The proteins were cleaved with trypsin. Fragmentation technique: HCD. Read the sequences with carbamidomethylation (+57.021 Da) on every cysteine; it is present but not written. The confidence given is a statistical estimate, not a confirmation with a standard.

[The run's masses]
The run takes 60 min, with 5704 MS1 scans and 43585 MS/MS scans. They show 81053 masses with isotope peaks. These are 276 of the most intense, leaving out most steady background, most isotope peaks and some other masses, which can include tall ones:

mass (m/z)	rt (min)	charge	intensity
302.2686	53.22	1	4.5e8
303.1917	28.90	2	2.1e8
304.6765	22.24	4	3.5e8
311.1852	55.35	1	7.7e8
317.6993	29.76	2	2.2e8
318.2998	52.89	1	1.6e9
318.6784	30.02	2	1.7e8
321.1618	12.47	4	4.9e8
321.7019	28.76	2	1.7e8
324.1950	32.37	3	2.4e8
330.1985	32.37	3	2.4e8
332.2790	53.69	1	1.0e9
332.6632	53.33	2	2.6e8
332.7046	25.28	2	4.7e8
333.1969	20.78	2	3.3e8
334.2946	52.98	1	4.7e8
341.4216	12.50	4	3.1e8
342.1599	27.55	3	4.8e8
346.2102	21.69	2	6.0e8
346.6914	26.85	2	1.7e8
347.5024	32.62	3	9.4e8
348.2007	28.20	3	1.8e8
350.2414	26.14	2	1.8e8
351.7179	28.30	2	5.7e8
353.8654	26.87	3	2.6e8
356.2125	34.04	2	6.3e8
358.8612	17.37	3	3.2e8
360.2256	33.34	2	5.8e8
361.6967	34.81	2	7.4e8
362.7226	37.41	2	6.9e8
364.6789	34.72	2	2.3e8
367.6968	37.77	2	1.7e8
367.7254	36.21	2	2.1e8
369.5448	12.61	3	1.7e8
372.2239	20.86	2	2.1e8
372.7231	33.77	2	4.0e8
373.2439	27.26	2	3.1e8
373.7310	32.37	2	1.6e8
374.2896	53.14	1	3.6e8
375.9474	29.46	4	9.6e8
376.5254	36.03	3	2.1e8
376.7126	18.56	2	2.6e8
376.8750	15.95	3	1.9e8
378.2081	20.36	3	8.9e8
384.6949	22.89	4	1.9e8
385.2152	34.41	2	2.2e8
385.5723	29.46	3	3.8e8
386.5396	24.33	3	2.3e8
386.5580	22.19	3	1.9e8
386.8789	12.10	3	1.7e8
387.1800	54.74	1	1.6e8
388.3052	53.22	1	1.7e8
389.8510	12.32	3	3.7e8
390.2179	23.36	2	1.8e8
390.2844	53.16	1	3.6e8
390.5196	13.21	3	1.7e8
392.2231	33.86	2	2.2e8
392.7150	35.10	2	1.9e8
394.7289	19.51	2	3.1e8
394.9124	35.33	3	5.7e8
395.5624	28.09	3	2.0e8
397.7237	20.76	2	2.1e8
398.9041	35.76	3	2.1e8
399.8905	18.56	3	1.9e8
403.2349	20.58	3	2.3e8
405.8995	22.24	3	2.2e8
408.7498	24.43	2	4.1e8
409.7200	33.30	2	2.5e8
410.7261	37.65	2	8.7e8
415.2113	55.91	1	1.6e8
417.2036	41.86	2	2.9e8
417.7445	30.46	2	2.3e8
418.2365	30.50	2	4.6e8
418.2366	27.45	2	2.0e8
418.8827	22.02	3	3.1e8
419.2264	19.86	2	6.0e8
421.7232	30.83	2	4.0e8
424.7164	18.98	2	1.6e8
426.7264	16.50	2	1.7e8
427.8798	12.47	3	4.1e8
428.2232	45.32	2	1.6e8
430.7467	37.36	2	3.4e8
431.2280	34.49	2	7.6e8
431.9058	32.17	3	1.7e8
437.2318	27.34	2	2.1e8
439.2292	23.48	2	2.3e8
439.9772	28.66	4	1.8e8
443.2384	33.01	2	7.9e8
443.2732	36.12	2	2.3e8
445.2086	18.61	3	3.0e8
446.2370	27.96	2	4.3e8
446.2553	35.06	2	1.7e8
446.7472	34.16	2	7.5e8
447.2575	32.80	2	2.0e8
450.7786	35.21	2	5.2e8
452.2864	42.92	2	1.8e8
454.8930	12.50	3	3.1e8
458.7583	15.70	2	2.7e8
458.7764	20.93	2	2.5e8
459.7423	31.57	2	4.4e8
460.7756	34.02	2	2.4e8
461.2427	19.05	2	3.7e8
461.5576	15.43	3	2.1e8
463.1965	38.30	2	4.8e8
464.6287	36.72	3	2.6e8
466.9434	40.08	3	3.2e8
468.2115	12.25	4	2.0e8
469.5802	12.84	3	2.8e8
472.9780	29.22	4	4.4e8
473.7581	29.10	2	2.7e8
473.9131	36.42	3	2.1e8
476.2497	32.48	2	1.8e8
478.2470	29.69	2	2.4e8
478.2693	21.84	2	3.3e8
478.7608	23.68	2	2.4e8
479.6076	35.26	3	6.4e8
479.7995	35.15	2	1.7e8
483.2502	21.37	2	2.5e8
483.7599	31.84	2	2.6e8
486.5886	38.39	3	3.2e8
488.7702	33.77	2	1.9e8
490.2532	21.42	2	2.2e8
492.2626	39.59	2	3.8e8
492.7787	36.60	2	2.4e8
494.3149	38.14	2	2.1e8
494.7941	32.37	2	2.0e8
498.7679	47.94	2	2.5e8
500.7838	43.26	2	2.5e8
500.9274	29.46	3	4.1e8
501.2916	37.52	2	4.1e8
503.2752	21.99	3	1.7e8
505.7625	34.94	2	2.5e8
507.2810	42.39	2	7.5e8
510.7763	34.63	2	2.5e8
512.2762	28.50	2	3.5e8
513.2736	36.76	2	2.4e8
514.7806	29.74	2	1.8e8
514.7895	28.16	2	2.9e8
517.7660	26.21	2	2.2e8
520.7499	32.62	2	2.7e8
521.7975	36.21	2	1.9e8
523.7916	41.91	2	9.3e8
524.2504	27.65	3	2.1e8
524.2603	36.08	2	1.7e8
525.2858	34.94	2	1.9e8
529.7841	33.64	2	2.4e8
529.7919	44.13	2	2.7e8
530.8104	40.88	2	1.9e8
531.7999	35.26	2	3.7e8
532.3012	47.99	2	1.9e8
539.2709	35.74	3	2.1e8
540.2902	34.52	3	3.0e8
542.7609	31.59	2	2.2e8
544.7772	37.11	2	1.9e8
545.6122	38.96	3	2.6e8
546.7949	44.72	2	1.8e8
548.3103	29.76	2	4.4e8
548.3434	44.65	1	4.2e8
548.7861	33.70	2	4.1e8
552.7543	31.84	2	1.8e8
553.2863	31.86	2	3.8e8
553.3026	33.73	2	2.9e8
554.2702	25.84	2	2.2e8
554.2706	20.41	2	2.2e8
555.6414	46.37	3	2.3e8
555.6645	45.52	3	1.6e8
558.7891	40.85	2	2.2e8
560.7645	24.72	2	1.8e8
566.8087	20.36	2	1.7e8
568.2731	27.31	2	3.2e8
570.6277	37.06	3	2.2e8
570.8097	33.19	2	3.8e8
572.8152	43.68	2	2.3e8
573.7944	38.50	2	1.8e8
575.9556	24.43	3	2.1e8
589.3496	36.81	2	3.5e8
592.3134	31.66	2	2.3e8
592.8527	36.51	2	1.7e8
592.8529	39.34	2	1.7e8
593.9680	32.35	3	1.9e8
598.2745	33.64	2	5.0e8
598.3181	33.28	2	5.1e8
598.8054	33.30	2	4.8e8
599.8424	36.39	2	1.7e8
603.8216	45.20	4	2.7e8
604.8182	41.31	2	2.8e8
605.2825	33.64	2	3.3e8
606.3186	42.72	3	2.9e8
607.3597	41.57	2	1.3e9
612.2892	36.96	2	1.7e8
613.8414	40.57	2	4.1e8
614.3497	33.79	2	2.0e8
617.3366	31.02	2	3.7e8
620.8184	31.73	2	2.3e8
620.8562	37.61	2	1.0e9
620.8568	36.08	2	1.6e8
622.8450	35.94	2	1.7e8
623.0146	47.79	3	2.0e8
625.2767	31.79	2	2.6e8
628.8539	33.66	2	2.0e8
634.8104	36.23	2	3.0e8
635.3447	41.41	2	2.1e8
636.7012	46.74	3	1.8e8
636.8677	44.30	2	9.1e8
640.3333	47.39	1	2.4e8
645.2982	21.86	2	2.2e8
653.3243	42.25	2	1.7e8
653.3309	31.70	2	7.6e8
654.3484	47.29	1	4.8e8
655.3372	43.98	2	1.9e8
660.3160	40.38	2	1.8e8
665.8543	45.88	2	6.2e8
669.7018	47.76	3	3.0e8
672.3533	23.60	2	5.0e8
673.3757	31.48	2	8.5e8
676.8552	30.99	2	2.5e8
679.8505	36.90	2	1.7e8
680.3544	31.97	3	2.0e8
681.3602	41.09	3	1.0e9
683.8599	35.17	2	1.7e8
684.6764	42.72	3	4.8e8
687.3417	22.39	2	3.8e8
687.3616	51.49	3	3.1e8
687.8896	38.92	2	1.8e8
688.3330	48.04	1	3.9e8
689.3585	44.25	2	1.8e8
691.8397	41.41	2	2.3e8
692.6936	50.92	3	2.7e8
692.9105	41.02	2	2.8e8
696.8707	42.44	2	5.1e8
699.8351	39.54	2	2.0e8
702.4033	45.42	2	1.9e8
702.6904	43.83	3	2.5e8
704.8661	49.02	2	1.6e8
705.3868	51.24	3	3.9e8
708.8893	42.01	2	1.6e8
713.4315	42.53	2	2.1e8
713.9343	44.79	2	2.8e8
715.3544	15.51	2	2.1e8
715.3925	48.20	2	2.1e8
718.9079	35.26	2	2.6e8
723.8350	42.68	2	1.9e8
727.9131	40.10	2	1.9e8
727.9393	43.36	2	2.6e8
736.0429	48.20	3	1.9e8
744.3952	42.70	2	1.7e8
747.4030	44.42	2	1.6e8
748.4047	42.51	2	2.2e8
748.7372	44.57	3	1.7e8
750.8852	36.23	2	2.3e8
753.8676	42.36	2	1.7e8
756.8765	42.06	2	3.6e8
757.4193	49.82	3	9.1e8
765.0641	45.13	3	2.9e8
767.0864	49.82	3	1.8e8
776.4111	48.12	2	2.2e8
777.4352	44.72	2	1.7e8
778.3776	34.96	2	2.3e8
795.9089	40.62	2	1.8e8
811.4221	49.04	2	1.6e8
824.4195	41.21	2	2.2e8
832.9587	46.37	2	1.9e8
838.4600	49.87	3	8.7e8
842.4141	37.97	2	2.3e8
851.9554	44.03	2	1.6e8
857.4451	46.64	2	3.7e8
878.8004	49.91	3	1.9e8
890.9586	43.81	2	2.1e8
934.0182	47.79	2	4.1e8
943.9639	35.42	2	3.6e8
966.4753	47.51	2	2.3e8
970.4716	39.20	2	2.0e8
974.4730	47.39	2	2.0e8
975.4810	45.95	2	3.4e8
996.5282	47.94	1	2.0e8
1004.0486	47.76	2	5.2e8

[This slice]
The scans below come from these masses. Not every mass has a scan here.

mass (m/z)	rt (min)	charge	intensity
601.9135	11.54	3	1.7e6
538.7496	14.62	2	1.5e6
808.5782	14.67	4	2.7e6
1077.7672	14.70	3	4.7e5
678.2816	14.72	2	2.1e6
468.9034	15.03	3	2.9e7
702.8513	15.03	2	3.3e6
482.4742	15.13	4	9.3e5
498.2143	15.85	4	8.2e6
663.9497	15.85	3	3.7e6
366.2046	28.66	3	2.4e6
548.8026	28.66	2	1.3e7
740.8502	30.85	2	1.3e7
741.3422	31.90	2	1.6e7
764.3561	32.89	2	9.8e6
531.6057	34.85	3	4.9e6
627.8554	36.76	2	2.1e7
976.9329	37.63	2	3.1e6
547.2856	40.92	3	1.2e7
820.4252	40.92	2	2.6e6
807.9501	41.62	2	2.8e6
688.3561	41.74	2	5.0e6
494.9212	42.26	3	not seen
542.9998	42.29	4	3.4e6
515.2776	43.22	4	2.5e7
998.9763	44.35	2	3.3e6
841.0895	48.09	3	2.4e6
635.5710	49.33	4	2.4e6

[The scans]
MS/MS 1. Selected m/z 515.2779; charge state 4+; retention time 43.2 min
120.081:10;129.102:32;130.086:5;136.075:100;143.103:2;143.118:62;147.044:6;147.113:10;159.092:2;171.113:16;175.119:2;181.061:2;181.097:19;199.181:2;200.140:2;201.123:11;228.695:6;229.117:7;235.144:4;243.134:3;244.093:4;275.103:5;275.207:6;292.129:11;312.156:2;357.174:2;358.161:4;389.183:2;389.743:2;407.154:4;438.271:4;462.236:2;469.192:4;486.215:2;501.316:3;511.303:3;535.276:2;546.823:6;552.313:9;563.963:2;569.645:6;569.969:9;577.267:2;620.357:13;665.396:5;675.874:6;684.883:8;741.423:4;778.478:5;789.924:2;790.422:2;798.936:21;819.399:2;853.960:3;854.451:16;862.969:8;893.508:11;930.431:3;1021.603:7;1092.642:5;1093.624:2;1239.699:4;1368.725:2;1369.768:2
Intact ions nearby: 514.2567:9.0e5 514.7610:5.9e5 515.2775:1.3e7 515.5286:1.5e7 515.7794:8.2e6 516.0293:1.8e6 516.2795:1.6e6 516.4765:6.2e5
Peak identities: nothing assigned
Call: no confident match

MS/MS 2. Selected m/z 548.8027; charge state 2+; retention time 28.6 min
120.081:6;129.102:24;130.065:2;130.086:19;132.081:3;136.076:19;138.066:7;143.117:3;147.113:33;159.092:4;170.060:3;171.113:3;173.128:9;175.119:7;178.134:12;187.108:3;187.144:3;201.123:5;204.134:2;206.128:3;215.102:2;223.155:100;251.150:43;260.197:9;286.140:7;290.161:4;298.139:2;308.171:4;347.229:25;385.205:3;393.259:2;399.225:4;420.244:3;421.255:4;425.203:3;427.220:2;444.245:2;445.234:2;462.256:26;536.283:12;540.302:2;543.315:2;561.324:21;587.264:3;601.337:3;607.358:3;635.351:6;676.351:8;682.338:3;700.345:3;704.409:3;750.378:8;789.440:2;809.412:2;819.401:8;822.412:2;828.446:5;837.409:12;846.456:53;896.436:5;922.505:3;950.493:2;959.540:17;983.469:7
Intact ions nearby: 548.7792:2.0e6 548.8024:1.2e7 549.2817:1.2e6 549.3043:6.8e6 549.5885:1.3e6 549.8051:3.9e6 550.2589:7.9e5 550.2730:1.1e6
Peak identities: 147.113 y1 +K; 260.197 y2 +I; 347.229 y3 +S; 462.256 y4 +D; 561.324 y5 +V; 676.351 y6 +D; 789.440 y7 +I; 846.456 y8 +G; 959.540 y9 +I; 251.150 b2 +HI; 308.171 b3 +G; 421.255 b4 +I; 536.283 b5 +D; 635.351 b6 +V; 750.378 b7 +D; 837.409 b8 +S; 950.493 b9 +I; 129.102 y1-H2O; 130.086 y1-NH3; 444.245 y4-H2O; 543.315 y5-H2O; 828.446 y8-H2O; 290.161 b3-H2O; 819.401 b8-H2O; 223.155 a2; 393.259 a4; 607.358 a6; 809.412 a8; 143.117 int(IG-CO); 171.113 int(IG); 173.128 int(SI-CO); 187.108 int(DV-CO); 201.123 int(SI); 215.102 int(DV); 286.140 int(GID); 385.205 int(GIDV); 399.225 int(IGID)
Call: HIGIDVDSIK
Chance of being right: 99%

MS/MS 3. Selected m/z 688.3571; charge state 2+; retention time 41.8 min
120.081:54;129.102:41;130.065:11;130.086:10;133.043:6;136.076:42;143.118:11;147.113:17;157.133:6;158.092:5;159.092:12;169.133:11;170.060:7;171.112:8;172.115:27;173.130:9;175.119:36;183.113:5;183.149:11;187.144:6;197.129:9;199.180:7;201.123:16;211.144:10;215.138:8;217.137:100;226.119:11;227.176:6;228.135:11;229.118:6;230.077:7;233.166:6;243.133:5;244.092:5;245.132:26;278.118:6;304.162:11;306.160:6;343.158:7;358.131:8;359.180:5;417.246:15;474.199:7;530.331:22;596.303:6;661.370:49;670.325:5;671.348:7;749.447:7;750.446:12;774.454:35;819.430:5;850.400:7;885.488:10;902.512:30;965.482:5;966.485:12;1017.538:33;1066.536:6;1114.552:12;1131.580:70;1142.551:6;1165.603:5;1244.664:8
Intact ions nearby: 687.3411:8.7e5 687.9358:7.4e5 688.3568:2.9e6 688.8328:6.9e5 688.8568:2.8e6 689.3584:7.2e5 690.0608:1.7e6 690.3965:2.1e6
Peak identities: 175.119 y1 +R; 304.162 y2 +E; 417.246 y3 +L; 530.331 y4 +L; 661.370 y5 +M; 774.454 y6 +L; 902.512 y7 +Q; 1017.538 y8 +D; 1131.580 y9 +N; 1244.664 y10 +L; 245.132 b2 +ML; 359.180 b3 +N; 474.199 b4 +D; 158.092 y1-NH3; 885.488 y7-NH3; 1114.552 y9-NH3; 217.137 a2; 199.180 int(LL-CO); 215.138 int(LE-CO); 227.176 int(LL); 228.135 int(LN); 230.077 int(ND); 243.133 int(LE); 244.092 int(DQ); 343.158 int(LND)
Call: MLNDQLMLLER
Chance of being right: 95%

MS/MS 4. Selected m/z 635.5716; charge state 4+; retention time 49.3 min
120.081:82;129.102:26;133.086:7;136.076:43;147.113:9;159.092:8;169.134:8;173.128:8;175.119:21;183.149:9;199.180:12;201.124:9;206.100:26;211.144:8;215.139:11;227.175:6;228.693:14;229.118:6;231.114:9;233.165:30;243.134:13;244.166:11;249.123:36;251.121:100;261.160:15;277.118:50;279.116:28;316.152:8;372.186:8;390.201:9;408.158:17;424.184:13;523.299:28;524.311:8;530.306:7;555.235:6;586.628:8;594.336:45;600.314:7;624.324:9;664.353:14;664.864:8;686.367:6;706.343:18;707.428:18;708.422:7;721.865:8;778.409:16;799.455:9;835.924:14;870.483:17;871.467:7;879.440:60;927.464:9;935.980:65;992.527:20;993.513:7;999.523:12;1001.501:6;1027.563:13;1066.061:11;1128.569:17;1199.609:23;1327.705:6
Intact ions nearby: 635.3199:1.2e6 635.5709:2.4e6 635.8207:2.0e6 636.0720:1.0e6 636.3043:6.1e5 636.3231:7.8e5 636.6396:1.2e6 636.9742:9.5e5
Peak identities: 175.119 y1 +R; 523.299 y4 +GYK; 594.336 y5 +A; 707.428 y6 +L; 870.483 y7 +Y; 999.523 y8 +E; 1128.569 y9 +E; 1199.609 y10 +A; 600.314 y10++; 1327.705 y11 +K; 664.353 y11++; 721.865 y12++ +N[+0.9840]; 778.409 y13++ +L; 835.924 y14++ +D; 879.440 y15++ +S; 586.628 y15+++; 935.980 y16++ +L; 624.324 y16+++; 992.527 y17++ +I; 1066.061 y18++ +F; 279.116 b2 +MF; 408.158 b3 +E; 927.464 y16-NH3++; 251.121 a2; 173.128 int(LS-CO); 199.180 int(IL-CO); 201.124 int(LS); 227.175 int(IL); 229.118 int(DL); 233.165 int(FI-CO); 249.123 int(FE-CO); 261.160 int(FI); 277.118 int(FE); 316.152 int(LSD); 390.201 int(EFI); 424.184 int(FEF); 120.081 imm. F; 136.076 imm. Y
Call: MFEFILSDLN[+0.9840]KAEEYLAGYKR selected as M+1
Chance of being right: 90%

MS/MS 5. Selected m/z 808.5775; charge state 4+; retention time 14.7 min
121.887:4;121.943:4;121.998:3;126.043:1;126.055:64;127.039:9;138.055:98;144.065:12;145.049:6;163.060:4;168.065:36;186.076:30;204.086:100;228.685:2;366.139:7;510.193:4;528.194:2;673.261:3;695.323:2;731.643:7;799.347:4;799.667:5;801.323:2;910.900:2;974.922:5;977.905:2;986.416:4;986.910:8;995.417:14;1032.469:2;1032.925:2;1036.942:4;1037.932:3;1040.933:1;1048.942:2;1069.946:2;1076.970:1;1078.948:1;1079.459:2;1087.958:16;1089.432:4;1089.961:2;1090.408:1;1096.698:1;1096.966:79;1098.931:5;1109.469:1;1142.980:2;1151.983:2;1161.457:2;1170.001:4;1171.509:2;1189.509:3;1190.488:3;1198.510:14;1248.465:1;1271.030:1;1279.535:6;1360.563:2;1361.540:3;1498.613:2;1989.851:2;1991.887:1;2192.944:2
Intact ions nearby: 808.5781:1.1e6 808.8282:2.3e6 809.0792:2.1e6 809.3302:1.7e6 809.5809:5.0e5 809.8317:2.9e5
Peak identities: 510.193 b5; 673.261 b6 +Y; 801.323 b7 +Q; 1090.408 b9 +CE; 1248.465 b11 +AS; 1498.613 b13 +HL; 1171.509 y11-H2O; 138.055 HexNAc fragment oxonium; 144.065 HexNAc fragment oxonium; 168.065 HexNAc-2H2O oxonium; 186.076 HexNAc-H2O oxonium; 204.086 HexNAc oxonium; 366.139 HexHexNAc oxonium; 528.194 Hex2HexNAc oxonium; 731.643 Y1+++; 799.347 Y2+++; 995.417 Y0++; 1096.966 Y1++; 1170.001 Y1+Fuc++; 1198.510 Y2++; 1279.535 Y3++; 1360.563 Y4++; 1989.851 Y0; 2192.944 Y1
Call: EDAGHYQCEASHLGN[+1241.4545]SSK
Chance of being right: 90%

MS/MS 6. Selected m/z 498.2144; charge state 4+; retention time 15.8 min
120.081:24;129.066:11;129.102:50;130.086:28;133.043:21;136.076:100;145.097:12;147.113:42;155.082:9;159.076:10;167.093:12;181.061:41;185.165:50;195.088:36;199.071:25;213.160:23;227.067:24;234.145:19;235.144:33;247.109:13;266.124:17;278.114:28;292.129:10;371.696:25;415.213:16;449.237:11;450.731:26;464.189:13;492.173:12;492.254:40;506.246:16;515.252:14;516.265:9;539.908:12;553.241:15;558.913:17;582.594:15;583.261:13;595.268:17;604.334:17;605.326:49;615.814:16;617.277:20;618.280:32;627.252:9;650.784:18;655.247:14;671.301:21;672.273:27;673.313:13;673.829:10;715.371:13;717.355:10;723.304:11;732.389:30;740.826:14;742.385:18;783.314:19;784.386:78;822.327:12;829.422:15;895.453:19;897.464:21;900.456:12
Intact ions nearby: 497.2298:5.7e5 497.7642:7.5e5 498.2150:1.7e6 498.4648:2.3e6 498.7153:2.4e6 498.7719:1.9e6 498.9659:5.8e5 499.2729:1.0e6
Peak identities: 147.113 y1 +K; 234.145 y2 +S; 605.326 y6; 742.385 y7 +H; 371.696 y7++; 829.422 y8 +S; 415.213 y8++; 900.456 y9 +A; 450.731 y9++; 515.252 y10++ +E; 595.268 y11++ +C; 740.826 y13++ +YQ; 539.908 y14+++ +H; 558.913 y15+++ +G; 582.594 y16+++ +A; 129.102 y1-H2O; 130.086 y1-NH3; 506.246 y10-H2O++; 650.784 y12-NH3++; 227.067 b2-H2O; 655.247 b6-H2O; 266.124 int(AGH); 133.043 imm. C(cam); 136.076 imm. Y
Call: EDAGHYQCEASHLGNSSK
Chance of being right: 99%

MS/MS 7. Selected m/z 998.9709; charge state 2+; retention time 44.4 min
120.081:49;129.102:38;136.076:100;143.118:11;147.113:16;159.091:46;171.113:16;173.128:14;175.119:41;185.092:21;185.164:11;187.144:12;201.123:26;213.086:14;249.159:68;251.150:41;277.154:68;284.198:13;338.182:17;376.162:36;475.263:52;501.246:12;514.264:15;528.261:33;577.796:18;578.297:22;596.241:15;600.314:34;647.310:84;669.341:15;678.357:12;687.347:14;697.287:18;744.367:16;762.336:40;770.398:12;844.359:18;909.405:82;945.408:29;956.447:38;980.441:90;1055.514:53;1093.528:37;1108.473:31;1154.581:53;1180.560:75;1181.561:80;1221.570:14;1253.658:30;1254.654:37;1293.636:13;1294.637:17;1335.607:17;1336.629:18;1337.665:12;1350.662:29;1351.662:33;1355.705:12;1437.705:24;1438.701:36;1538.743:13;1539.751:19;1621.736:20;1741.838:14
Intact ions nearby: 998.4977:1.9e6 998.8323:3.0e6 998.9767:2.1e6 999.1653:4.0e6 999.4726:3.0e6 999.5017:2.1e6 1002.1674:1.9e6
Peak identities: 376.162 y3 +HGY; 596.241 y5 +GY; 697.287 y6 +T; 844.359 y7 +F; 945.408 y8 +T; 1108.473 y9 +Y; 1221.570 y10 +L; 1335.607 y11 +N; 1621.736 y14 +SAQ; 277.154 b2 +LY; 1741.838 b15-NH3; 249.159 a2; 120.081 imm. F; 136.076 imm. Y
Call: LYVSAQNLYTFTGYHGY
Chance of being right: 99%

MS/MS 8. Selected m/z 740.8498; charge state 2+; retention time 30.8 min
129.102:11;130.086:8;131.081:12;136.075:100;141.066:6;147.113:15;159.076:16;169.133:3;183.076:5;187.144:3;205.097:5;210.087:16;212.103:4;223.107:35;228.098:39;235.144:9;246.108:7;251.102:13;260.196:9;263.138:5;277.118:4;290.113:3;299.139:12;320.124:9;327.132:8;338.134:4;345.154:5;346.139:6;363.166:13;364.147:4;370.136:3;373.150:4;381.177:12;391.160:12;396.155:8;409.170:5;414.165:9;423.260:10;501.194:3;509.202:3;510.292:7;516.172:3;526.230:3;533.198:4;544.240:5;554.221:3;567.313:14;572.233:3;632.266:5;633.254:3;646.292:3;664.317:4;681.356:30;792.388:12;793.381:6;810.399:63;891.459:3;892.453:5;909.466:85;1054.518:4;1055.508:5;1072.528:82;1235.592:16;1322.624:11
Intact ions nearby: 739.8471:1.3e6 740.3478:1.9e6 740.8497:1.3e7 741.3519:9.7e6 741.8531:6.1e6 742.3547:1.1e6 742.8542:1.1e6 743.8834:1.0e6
Peak identities: 147.113 y1 +K; 260.196 y2 +L; 423.260 y3 +Y; 510.292 y4 +S; 567.313 y5 +G; 681.356 y6 +N; 810.399 y7 +E; 909.466 y8 +V; 1072.528 y9 +Y; 1235.592 y10 +Y; 1322.624 y11 +S; 159.076 b2 +AS; 246.108 b3 +S; 409.170 b4 +Y; 572.233 b5 +Y; 129.102 y1-H2O; 130.086 y1-NH3; 792.388 y7-H2O; 891.459 y8-H2O; 1054.518 y9-H2O; 1055.508 y9-NH3; 141.066 b2-H2O; 228.098 b3-H2O; 391.160 b4-H2O; 554.221 b5-H2O; 131.081 a2; 381.177 a4; 544.240 a5; 223.107 int(SY-CO); 235.144 int(YV-CO); 251.102 int(SY); 263.138 int(YV); 299.139 int(YY-CO); 320.124 int(SSY-H2O); 327.132 int(YY); 338.134 int(SSY); 396.155 int(SYY-H2O); 414.165 int(SYY); 501.194 int(SSYY); 136.075 imm. Y
Call: ASSYYVENGSYLK
Chance of being right: 99%

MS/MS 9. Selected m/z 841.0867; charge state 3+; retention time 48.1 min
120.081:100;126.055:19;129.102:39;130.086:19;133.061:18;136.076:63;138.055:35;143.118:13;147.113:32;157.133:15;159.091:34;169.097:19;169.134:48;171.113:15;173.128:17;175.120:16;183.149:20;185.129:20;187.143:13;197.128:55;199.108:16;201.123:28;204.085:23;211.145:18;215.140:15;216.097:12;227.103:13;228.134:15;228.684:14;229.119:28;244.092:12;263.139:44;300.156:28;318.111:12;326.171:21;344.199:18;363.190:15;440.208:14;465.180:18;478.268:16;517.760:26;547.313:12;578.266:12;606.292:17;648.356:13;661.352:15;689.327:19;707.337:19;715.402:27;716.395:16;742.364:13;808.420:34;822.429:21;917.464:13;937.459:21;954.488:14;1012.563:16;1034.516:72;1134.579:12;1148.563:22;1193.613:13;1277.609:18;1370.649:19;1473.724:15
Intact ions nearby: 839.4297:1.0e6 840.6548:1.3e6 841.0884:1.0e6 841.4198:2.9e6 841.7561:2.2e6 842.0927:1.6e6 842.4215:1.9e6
Peak identities: 147.113 y1 +K; 363.190 y3 +SE; 547.313 y5 +AL; 661.352 y6 +N; 808.420 y7 +F; 937.459 y8 +E; 1034.516 y9 +P; 517.760 y9++; 1148.563 y10 +N; 1277.609 y11 +E; 1473.724 y13 +PV; 229.119 b2 +LD; 129.102 y1-H2O; 130.086 y1-NH3; 201.123 a2; 326.171 int(DIP); 344.199 int(PVF); 606.292 int(PVFFD); 707.337 int(PVFFDT); 120.081 imm. F
Call: LDIPVFFDTPVENPEFNALSEK
Chance of being right: 99%

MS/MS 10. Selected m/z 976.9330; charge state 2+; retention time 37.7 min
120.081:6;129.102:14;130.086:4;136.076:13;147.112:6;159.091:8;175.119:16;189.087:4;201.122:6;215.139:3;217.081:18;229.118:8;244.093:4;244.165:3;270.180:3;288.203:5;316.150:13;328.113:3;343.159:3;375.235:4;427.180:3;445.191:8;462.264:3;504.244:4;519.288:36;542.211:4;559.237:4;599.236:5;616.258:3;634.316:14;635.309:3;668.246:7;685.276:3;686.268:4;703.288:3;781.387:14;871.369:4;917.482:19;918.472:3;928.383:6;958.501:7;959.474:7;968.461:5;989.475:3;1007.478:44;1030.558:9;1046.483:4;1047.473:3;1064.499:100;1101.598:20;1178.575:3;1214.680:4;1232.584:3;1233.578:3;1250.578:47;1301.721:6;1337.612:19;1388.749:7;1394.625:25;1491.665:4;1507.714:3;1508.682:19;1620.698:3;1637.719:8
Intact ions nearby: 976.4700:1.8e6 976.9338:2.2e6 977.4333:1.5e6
Peak identities: 175.119 y1 +R; 288.203 y2 +L; 375.235 y3 +S; 462.264 y4 +S; 519.288 y5 +G; 634.316 y6 +D; 781.387 y7 +F; 1007.478 y9 +PE; 504.244 y9++; 1064.499 y10 +G; 1250.578 y11 +W; 1337.612 y12 +S; 1394.625 y13 +G; 1508.682 y14 +N; 1637.719 y15 +E; 217.081 b2 +TD; 316.150 b3 +V; 445.191 b4 +E; 559.237 b5 +N; 616.258 b6 +G; 703.288 b7 +S; 989.475 y9-H2O; 1046.483 y10-H2O; 1047.473 y10-NH3; 1620.698 y15-NH3; 427.180 b4-H2O; 542.211 b5-NH3; 599.236 b6-NH3; 685.276 b7-H2O; 686.268 b7-NH3; 928.383 b9-H2O; 189.087 a2; 201.122 int(SL); 229.118 int(VE); 244.093 int(EN); 343.159 int(VEN); 120.081 imm. F; 159.091 imm. W
Call: TDVENGSWGPEFDGSSLR
Chance of being right: 99%

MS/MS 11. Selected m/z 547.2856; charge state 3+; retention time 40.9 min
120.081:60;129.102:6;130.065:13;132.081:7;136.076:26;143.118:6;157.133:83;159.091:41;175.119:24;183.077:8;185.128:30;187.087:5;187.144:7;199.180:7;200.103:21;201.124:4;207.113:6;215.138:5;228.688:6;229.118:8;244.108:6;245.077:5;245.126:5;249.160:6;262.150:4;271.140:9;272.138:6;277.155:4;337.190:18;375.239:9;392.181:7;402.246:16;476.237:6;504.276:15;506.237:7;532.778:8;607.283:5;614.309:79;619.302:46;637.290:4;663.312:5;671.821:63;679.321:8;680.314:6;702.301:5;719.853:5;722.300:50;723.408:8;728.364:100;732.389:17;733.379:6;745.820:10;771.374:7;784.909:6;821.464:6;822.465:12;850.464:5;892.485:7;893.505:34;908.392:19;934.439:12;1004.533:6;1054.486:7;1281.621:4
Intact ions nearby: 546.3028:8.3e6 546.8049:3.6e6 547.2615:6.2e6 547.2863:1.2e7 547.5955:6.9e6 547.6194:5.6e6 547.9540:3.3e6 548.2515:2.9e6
Peak identities: 175.119 y1 +R; 402.246 y3 +IN; 337.190 y5++ +RD; 476.237 y7++ +YD; 532.778 y8++ +L; 614.309 y9++ +Y; 671.821 y10++ +D; 728.364 y11++ +L; 784.909 y12++ +L; 185.128 b2 +AL; 272.138 y2-NH3; 771.374 y6-NH3; 934.439 y7-NH3; 663.312 y10-NH3++; 719.853 y11-NH3++; 157.133 a2; 201.124 int(LD-CO); 229.118 int(LD); 249.160 int(YL-CO); 277.155 int(YL); 392.181 int(LDY); 136.076 imm. Y
Call: ALLDYLYDRDINR
Chance of being right: 99%

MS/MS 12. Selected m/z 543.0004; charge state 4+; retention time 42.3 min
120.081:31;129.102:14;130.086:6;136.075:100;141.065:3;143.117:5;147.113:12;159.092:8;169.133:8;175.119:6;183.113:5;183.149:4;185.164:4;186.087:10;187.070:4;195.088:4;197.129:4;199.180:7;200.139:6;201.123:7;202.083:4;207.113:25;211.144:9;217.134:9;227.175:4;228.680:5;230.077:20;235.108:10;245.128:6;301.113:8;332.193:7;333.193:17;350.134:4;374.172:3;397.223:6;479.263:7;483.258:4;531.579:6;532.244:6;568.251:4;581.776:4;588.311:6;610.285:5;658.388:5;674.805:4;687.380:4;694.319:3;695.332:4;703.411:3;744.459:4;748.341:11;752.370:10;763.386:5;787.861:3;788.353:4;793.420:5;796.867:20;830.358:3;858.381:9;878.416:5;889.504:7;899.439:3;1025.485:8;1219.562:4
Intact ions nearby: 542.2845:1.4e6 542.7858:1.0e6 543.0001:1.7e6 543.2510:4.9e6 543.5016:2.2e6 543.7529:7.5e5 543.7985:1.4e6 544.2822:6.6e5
Peak identities: 147.113 y1 +K; 332.193 y3 +GQ; 479.263 y4 +F; 763.386 y6 +FH; 878.416 y7 +D; 1025.485 y8 +F; 581.776 y9++ +H; 1219.562 y10 +G; 610.285 y10++; 674.805 y11++ +E; 748.341 y12++ +F; 796.867 y13++ +P; 531.579 y13+++; 235.108 b2 +YA; 350.134 b3 +D; 129.102 y1-H2O; 130.086 y1-NH3; 787.861 y13-H2O++; 788.353 y13-NH3++; 207.113 a2; 183.149 int(LP-CO); 186.087 int(GQ); 187.070 int(AD); 195.088 int(GH); 202.083 int(DN-CO); 211.144 int(LP); 217.134 int(PF-CO); 230.077 int(DN); 245.128 int(PF); 301.113 int(ADN); 374.172 int(PFE); 568.251 int(PFEGH); 120.081 imm. F; 136.075 imm. Y
Call: YADNLPFEGHFDFHFGQK
Chance of being right: 99%

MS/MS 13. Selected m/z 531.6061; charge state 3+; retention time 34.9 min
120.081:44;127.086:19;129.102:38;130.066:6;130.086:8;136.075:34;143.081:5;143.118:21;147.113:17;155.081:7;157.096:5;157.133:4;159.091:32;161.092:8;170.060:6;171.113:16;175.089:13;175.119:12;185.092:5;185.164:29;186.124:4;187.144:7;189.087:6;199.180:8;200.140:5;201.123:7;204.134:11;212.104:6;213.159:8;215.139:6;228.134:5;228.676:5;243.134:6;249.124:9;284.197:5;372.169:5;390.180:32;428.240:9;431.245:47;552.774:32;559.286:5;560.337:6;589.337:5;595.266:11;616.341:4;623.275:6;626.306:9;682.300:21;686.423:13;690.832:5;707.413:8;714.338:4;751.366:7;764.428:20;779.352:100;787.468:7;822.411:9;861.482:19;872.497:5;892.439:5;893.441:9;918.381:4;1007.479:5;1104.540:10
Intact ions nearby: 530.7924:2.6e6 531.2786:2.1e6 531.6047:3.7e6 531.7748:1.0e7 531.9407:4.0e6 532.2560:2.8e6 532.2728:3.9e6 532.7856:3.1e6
Peak identities: 175.119 y1 +R; 623.275 y5; 751.366 y6 +K; 822.411 y7 +A; 893.441 y8 +A; 1007.479 y9 +N; 1104.540 y10 +P; 552.774 y10++; 626.306 y11++ +F; 690.832 y12++ +E; 213.159 b2 +VI; 185.164 a2; 120.081 imm. F
Call: VIEFPNAAKDEFGR
Chance of being right: 99%

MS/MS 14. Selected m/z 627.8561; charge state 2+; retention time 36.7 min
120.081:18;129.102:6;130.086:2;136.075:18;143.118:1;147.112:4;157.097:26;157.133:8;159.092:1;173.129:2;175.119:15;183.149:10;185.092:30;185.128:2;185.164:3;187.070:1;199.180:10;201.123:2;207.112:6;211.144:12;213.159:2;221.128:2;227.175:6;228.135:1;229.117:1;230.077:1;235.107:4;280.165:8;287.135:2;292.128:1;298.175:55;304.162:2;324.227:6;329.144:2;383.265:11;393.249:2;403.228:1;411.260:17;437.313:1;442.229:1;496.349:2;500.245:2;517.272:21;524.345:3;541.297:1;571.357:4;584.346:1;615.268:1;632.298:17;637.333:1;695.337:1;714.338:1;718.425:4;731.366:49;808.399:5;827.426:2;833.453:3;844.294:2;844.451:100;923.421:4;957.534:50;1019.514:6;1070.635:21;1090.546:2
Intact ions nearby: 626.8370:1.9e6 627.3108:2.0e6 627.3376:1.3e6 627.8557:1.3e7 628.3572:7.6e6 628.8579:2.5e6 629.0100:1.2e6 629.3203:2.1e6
Peak identities: 175.119 y1 +R; 304.162 y2 +E; 403.228 y3 +V; 517.272 y4 +N; 632.298 y5 +D; 731.366 y6 +V; 844.451 y7 +I; 957.534 y8 +I; 185.092 b2 +SP; 298.175 b3 +L; 411.260 b4 +I; 524.345 b5 +I; 287.135 y2-NH3; 500.245 y4-NH3; 615.268 y5-NH3; 714.338 y6-NH3; 827.426 y7-NH3; 280.165 b3-H2O; 393.249 b4-H2O; 157.097 a2; 383.265 a4; 496.349 a5; 183.149 int(PL-CO); 185.164 int(IV-CO); 199.180 int(LI-CO); 201.123 int(VE-CO); 211.144 int(PL); 213.159 int(IV); 227.175 int(LI); 229.117 int(VE); 230.077 int(DN); 324.227 int(PLI); 329.144 int(VDN); 437.313 int(PLII); 442.229 int(IVDN)
Call: SPLIIVDNVER
Chance of being right: 99%

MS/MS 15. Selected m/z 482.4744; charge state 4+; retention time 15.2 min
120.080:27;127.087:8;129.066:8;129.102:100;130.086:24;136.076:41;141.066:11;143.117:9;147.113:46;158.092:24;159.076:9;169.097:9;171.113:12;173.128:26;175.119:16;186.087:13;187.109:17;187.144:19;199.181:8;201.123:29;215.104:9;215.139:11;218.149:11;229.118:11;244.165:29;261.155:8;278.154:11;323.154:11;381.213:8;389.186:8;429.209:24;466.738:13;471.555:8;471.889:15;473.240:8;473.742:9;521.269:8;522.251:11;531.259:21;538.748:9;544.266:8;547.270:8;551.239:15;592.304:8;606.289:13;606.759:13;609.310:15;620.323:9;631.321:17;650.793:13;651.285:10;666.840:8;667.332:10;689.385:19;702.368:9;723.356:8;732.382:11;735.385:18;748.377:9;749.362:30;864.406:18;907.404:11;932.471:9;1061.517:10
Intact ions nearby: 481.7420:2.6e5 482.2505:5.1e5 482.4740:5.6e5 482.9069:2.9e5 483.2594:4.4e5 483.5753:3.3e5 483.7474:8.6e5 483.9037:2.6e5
Peak identities: 147.113 y1 +K; 278.154 y2 +M; 323.154 y5++ +THE; 907.404 y7 +FD; 551.239 y9++ +GH; 650.793 y11++ +AQ; 429.209 b4; 215.104 b4++; 129.102 y1-H2O; 130.086 y1-NH3; 389.186 y3-H2O; 606.759 y10-NH3++; 120.080 b2-H2O++; 609.310 b6-H2O
Call: KQDGPTAQGHFDTHEMK
Chance of being right: 90%

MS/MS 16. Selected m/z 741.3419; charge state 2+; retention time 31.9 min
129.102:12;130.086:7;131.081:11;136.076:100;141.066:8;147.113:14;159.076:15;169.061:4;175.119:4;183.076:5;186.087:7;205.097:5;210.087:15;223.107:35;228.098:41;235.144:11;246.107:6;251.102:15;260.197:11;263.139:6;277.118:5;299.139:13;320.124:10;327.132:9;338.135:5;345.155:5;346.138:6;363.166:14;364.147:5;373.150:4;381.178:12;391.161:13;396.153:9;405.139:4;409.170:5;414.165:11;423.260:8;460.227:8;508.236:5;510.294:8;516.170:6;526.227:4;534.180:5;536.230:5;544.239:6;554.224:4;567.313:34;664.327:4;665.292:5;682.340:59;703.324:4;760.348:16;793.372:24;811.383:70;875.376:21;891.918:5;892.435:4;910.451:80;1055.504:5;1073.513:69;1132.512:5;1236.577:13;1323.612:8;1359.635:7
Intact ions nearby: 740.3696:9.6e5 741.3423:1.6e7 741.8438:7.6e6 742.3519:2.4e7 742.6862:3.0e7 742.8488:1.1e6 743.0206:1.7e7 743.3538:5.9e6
Compared with scan 8, the neutral mass is about 0.98 Da heavier. Shared peaks include that scan's b2, b3, b4, y1, y2, y3, y4 and y5. Moved by the same mass: scan 8's y6 to 682.340, y7 to 811.383, y8 to 910.451, y9 to 1073.513, y10 to 1236.577.
Peak identities: 147.113 y1 +K; 260.197 y2 +L; 423.260 y3 +Y; 510.294 y4 +S; 567.313 y5 +G; 682.340 y6 +N[+0.9840]; 811.383 y7 +E; 910.451 y8 +V; 1073.513 y9 +Y; 1236.577 y10 +Y; 1323.612 y11 +S; 159.076 b2 +AS; 246.107 b3 +S; 409.170 b4 +Y; 129.102 y1-H2O; 130.086 y1-NH3; 664.327 y6-H2O; 793.372 y7-H2O; 892.435 y8-H2O; 1055.504 y9-H2O; 141.066 b2-H2O; 228.098 b3-H2O; 391.161 b4-H2O; 554.224 b5-H2O; 131.081 a2; 381.178 a4; 223.107 int(SY-CO); 235.144 int(YV-CO); 251.102 int(SY); 263.139 int(YV); 299.139 int(YY-CO); 320.124 int(SSY-H2O); 327.132 int(YY); 338.135 int(SSY); 396.153 int(SYY-H2O); 414.165 int(SYY); 136.076 imm. Y
Call: ASSYYVEN[+0.9840]GSYLK
Chance of being right: 99%

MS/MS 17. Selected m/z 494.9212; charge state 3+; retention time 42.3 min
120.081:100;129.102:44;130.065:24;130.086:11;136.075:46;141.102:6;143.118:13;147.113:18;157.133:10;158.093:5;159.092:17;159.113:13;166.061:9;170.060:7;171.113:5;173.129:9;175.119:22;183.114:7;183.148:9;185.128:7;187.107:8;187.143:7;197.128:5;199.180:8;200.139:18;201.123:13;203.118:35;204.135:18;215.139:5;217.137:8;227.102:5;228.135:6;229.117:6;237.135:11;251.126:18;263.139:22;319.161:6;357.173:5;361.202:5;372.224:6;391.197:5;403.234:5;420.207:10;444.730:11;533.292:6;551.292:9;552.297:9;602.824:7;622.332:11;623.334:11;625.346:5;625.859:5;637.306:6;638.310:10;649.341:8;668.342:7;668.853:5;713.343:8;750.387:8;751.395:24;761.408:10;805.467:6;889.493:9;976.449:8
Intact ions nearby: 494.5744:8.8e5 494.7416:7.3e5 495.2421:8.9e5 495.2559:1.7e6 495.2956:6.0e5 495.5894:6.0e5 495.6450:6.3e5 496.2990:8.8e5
Peak identities: nothing assigned
Call: not identified

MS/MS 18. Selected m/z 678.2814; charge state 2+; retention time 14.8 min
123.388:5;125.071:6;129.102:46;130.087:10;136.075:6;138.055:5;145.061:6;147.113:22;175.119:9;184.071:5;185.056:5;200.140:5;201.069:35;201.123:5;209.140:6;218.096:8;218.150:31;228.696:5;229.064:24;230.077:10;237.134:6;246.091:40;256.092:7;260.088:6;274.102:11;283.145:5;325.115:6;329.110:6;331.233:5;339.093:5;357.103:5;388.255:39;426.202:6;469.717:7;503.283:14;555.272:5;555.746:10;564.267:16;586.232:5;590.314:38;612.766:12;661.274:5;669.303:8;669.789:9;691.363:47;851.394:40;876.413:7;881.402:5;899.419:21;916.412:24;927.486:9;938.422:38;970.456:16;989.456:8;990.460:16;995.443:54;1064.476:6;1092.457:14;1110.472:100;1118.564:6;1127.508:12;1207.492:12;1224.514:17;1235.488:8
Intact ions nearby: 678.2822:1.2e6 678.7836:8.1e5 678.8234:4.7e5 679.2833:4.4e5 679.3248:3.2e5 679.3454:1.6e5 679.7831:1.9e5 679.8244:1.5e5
Peak identities: 147.113 y1 +K; 218.150 y2 +A; 331.233 y3 +L; 388.255 y4 +G; 503.283 y5 +D; 590.314 y6 +S; 691.363 y7 +T; 851.394 y8 +C; 426.202 y8++; 938.422 y9 +S; 469.717 y9++; 995.443 y10 +G; 1110.472 y11 +N[+0.9840]; 555.746 y11++; 1224.514 y12 +N; 612.766 y12++; 246.091 b2 +MN; 129.102 y1-H2O; 130.087 y1-NH3; 200.140 y2-H2O; 201.123 y2-NH3; 1092.457 y11-H2O; 1207.492 y12-NH3; 229.064 b2-NH3; 218.096 a2; 145.061 int(GS); 230.077 int(NN[+0.9840]); 260.088 int(N[+0.9840]GS)
Call: MNN[+0.9840]GSCTSDGLAK
Chance of being right: 99%

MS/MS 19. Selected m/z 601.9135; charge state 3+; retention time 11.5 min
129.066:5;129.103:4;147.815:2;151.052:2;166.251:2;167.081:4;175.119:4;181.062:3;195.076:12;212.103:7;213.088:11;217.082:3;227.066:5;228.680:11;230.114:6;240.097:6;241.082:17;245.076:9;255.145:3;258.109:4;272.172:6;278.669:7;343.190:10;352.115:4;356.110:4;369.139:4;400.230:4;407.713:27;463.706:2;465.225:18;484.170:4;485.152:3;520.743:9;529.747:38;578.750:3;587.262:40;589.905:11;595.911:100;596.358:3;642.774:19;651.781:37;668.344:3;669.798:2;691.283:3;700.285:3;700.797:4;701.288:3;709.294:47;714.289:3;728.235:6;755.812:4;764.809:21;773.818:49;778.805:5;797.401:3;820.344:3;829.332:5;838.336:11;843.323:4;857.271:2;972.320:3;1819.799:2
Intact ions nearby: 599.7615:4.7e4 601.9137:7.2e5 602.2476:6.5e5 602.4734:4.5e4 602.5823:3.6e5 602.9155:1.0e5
Peak identities: 175.119 y1 +R; 272.172 y2 +P; 400.230 y3 +Q; 278.669 y4++ +R; 343.190 y5++ +E; 407.713 y6++ +E; 465.225 y7++ +D; 529.747 y8++ +E; 587.262 y9++ +D; 651.781 y10++ +E; 709.294 y11++ +D; 773.818 y12++ +E; 838.336 y13++ +E; 258.109 b2 +QE; 255.145 y2-NH3; 668.344 y5-NH3; 520.743 y8-H2O++; 578.750 y9-NH3++; 642.774 y10-H2O++; 700.285 y11-H2O++; 764.809 y12-H2O++; 829.332 y13-H2O++; 240.097 b2-H2O; 241.082 b2-NH3; 369.139 b3-H2O; 484.170 b4-H2O; 485.152 b4-NH3; 728.235 b6-H2O; 857.271 b7-H2O; 230.114 a2; 595.911 p-H2O+++; 217.082 int(ED-CO); 227.066 int(ED-H2O); 245.076 int(ED)
Call: QEEDEDEDEERQPR
Chance of being right: 99%

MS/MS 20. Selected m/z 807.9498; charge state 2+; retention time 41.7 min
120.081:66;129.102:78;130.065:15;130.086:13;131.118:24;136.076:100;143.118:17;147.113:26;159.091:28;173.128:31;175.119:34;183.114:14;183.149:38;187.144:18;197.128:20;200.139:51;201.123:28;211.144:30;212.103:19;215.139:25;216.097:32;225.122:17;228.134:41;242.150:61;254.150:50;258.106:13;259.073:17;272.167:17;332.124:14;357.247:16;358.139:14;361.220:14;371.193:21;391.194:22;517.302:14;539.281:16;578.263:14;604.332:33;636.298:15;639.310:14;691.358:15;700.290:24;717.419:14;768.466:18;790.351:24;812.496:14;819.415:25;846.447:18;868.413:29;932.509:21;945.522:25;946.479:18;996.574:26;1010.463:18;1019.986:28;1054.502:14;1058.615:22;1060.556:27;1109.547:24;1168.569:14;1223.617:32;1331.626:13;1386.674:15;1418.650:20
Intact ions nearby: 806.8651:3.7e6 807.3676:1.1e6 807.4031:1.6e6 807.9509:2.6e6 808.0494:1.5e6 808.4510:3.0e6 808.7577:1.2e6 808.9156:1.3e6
Peak identities: 517.302 y4; 604.332 y5 +S; 717.419 y6 +I; 846.447 y7 +E; 945.522 y8 +V; 1058.615 y9 +I; 242.150 b2 +LQ; 371.193 b3 +E; 225.122 b2-NH3; 539.281 b5-H2O
Call: LQESVIVEISKEQI
Chance of being right: 90%

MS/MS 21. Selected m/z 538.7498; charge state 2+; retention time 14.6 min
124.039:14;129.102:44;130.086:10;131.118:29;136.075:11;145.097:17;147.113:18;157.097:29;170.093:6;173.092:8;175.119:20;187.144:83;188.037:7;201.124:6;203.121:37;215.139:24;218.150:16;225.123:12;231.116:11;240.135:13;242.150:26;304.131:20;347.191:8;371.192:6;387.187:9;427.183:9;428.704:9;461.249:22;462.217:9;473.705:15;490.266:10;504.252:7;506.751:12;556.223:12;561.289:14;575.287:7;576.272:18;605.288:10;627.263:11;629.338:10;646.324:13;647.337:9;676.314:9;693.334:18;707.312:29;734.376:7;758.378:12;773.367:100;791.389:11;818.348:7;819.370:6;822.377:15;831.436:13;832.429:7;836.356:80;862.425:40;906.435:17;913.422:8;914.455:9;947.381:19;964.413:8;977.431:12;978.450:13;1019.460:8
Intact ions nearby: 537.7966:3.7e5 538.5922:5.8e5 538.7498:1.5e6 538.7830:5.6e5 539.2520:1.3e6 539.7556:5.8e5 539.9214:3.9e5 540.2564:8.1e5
Peak identities: 147.113 y1 +K; 218.150 y2 +A; 347.191 y3 +E; 462.217 y4 +D; 561.289 y5 +V; 676.314 y6 +N[+0.9840]; 773.367 y7 +P; 387.187 y7++; 977.431 y9 +GM[+15.9949]; 157.097 b2 +VG; 304.131 b3 +M[+15.9949]; 130.086 y1-NH3; 201.124 y2-NH3; 913.422 y9-CH4SO; 240.135 b3-CH4SO; 129.102 a2; 506.751 p-CH4SO++; 427.183 int(PN[+0.9840]VD); 556.223 int(PN[+0.9840]VDE); 627.263 int(PN[+0.9840]VDEA)
Call: VGM[+15.9949]PN[+0.9840]VDEAK
Chance of being right: 99%

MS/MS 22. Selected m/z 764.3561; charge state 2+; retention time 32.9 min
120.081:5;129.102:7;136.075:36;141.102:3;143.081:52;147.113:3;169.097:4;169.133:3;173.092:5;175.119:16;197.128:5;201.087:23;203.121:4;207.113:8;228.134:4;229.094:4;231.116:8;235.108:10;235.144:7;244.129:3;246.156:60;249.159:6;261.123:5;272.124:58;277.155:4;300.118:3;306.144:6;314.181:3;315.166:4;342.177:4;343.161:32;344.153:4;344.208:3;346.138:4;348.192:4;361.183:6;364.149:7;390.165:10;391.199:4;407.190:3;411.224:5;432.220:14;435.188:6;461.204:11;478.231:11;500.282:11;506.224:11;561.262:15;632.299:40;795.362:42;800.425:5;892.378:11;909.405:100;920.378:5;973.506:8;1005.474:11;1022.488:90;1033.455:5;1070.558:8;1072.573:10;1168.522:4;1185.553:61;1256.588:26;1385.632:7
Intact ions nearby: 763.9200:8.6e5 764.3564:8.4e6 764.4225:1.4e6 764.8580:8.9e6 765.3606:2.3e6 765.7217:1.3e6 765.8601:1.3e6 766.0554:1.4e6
Peak identities: 175.119 y1 +R; 246.156 y2 +A; 361.183 y3 +D; 432.220 y4 +A; 561.262 y5 +E; 632.299 y6 +A; 795.362 y7 +Y; 909.405 y8 +N; 1022.488 y9 +L; 1185.553 y10 +Y; 1256.588 y11 +A; 1385.632 y12 +E; 143.081 b2 +AA; 272.124 b3 +E; 343.161 b4 +A; 506.224 b5 +Y; 344.153 y3-NH3; 892.378 y8-NH3; 1168.522 y10-NH3; 244.129 a3; 315.166 a4; 478.231 a5; 173.092 int(AE-CO); 201.087 int(AE); 207.113 int(AY-CO); 228.134 int(LN); 235.108 int(AY); 249.159 int(YL-CO); 277.155 int(YL); 346.138 int(EAY-H2O); 348.192 int(AYL); 364.149 int(EAY); 391.199 int(YLN); 435.188 int(AEAY); 136.075 imm. Y
Call: AAEAYLNYAEADAR
Chance of being right: 99%

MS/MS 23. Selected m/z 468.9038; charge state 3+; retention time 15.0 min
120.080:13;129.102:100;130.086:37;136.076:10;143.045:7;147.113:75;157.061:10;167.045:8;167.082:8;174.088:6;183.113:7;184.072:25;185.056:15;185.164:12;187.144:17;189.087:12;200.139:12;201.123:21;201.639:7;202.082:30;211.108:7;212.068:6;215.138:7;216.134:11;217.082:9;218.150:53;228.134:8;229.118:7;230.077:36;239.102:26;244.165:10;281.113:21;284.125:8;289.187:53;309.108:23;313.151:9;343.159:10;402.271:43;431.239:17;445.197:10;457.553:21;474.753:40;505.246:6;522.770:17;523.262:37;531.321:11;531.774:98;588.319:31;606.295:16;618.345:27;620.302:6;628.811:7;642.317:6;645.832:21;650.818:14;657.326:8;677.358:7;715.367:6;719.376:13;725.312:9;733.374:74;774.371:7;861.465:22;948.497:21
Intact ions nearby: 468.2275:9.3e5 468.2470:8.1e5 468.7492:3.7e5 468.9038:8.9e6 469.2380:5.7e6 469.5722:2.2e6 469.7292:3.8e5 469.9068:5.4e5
Peak identities: 147.113 y1 +K; 218.150 y2 +A; 289.187 y3 +A; 402.271 y4 +L; 201.639 y4++; 618.345 y6 +SE; 733.374 y7 +D; 861.465 y8 +K; 431.239 y8++; 948.497 y9 +S; 474.753 y9++; 531.774 y10++ +N; 588.319 y11++ +L; 645.832 y12++ +D; 230.077 b2 +ND; 343.159 b3 +L; 129.102 y1-H2O; 130.086 y1-NH3; 200.139 y2-H2O; 201.123 y2-NH3; 715.367 y7-H2O; 522.770 y10-H2O++; 523.262 y10-NH3++; 212.068 b2-H2O; 202.082 a2; 189.087 int(SE-CO); 216.134 int(SK); 217.082 int(SE); 228.134 int(LN); 229.118 int(DL)
Call: NDLNSKDSELAAK
Chance of being right: 99%

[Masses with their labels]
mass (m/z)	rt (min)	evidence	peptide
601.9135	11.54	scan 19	QEEDEDEDEERQPR
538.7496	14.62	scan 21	VGM[+15.9949]PN[+0.9840]VDEAK
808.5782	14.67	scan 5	EDAGHYQCEASHLGN[+1241.4545]SSK
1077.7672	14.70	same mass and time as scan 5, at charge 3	EDAGHYQCEASHLGN[+1241.4545]SSK
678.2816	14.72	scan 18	MNN[+0.9840]GSCTSDGLAK
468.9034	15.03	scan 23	NDLNSKDSELAAK
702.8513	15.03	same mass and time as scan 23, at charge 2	NDLNSKDSELAAK
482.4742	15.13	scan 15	KQDGPTAQGHFDTHEMK
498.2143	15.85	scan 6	EDAGHYQCEASHLGNSSK
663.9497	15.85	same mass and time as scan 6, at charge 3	EDAGHYQCEASHLGNSSK
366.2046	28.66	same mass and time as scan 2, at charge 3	HIGIDVDSIK
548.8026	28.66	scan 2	HIGIDVDSIK
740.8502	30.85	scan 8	ASSYYVENGSYLK
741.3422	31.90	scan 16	ASSYYVEN[+0.9840]GSYLK
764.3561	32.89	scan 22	AAEAYLNYAEADAR
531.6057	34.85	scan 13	VIEFPNAAKDEFGR
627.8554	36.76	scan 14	SPLIIVDNVER
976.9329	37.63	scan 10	TDVENGSWGPEFDGSSLR
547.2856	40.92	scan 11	ALLDYLYDRDINR
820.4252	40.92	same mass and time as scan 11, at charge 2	ALLDYLYDRDINR
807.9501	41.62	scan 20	LQESVIVEISKEQI
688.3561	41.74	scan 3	MLNDQLMLLER
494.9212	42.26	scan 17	unassigned
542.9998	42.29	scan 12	YADNLPFEGHFDFHFGQK
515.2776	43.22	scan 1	unassigned
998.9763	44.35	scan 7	LYVSAQNLYTFTGYHGY
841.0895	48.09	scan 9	LDIPVFFDTPVENPEFNALSEK
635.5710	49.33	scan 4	MFEFILSDLN[+0.9840]KAEEYLAGYKR selected as M+1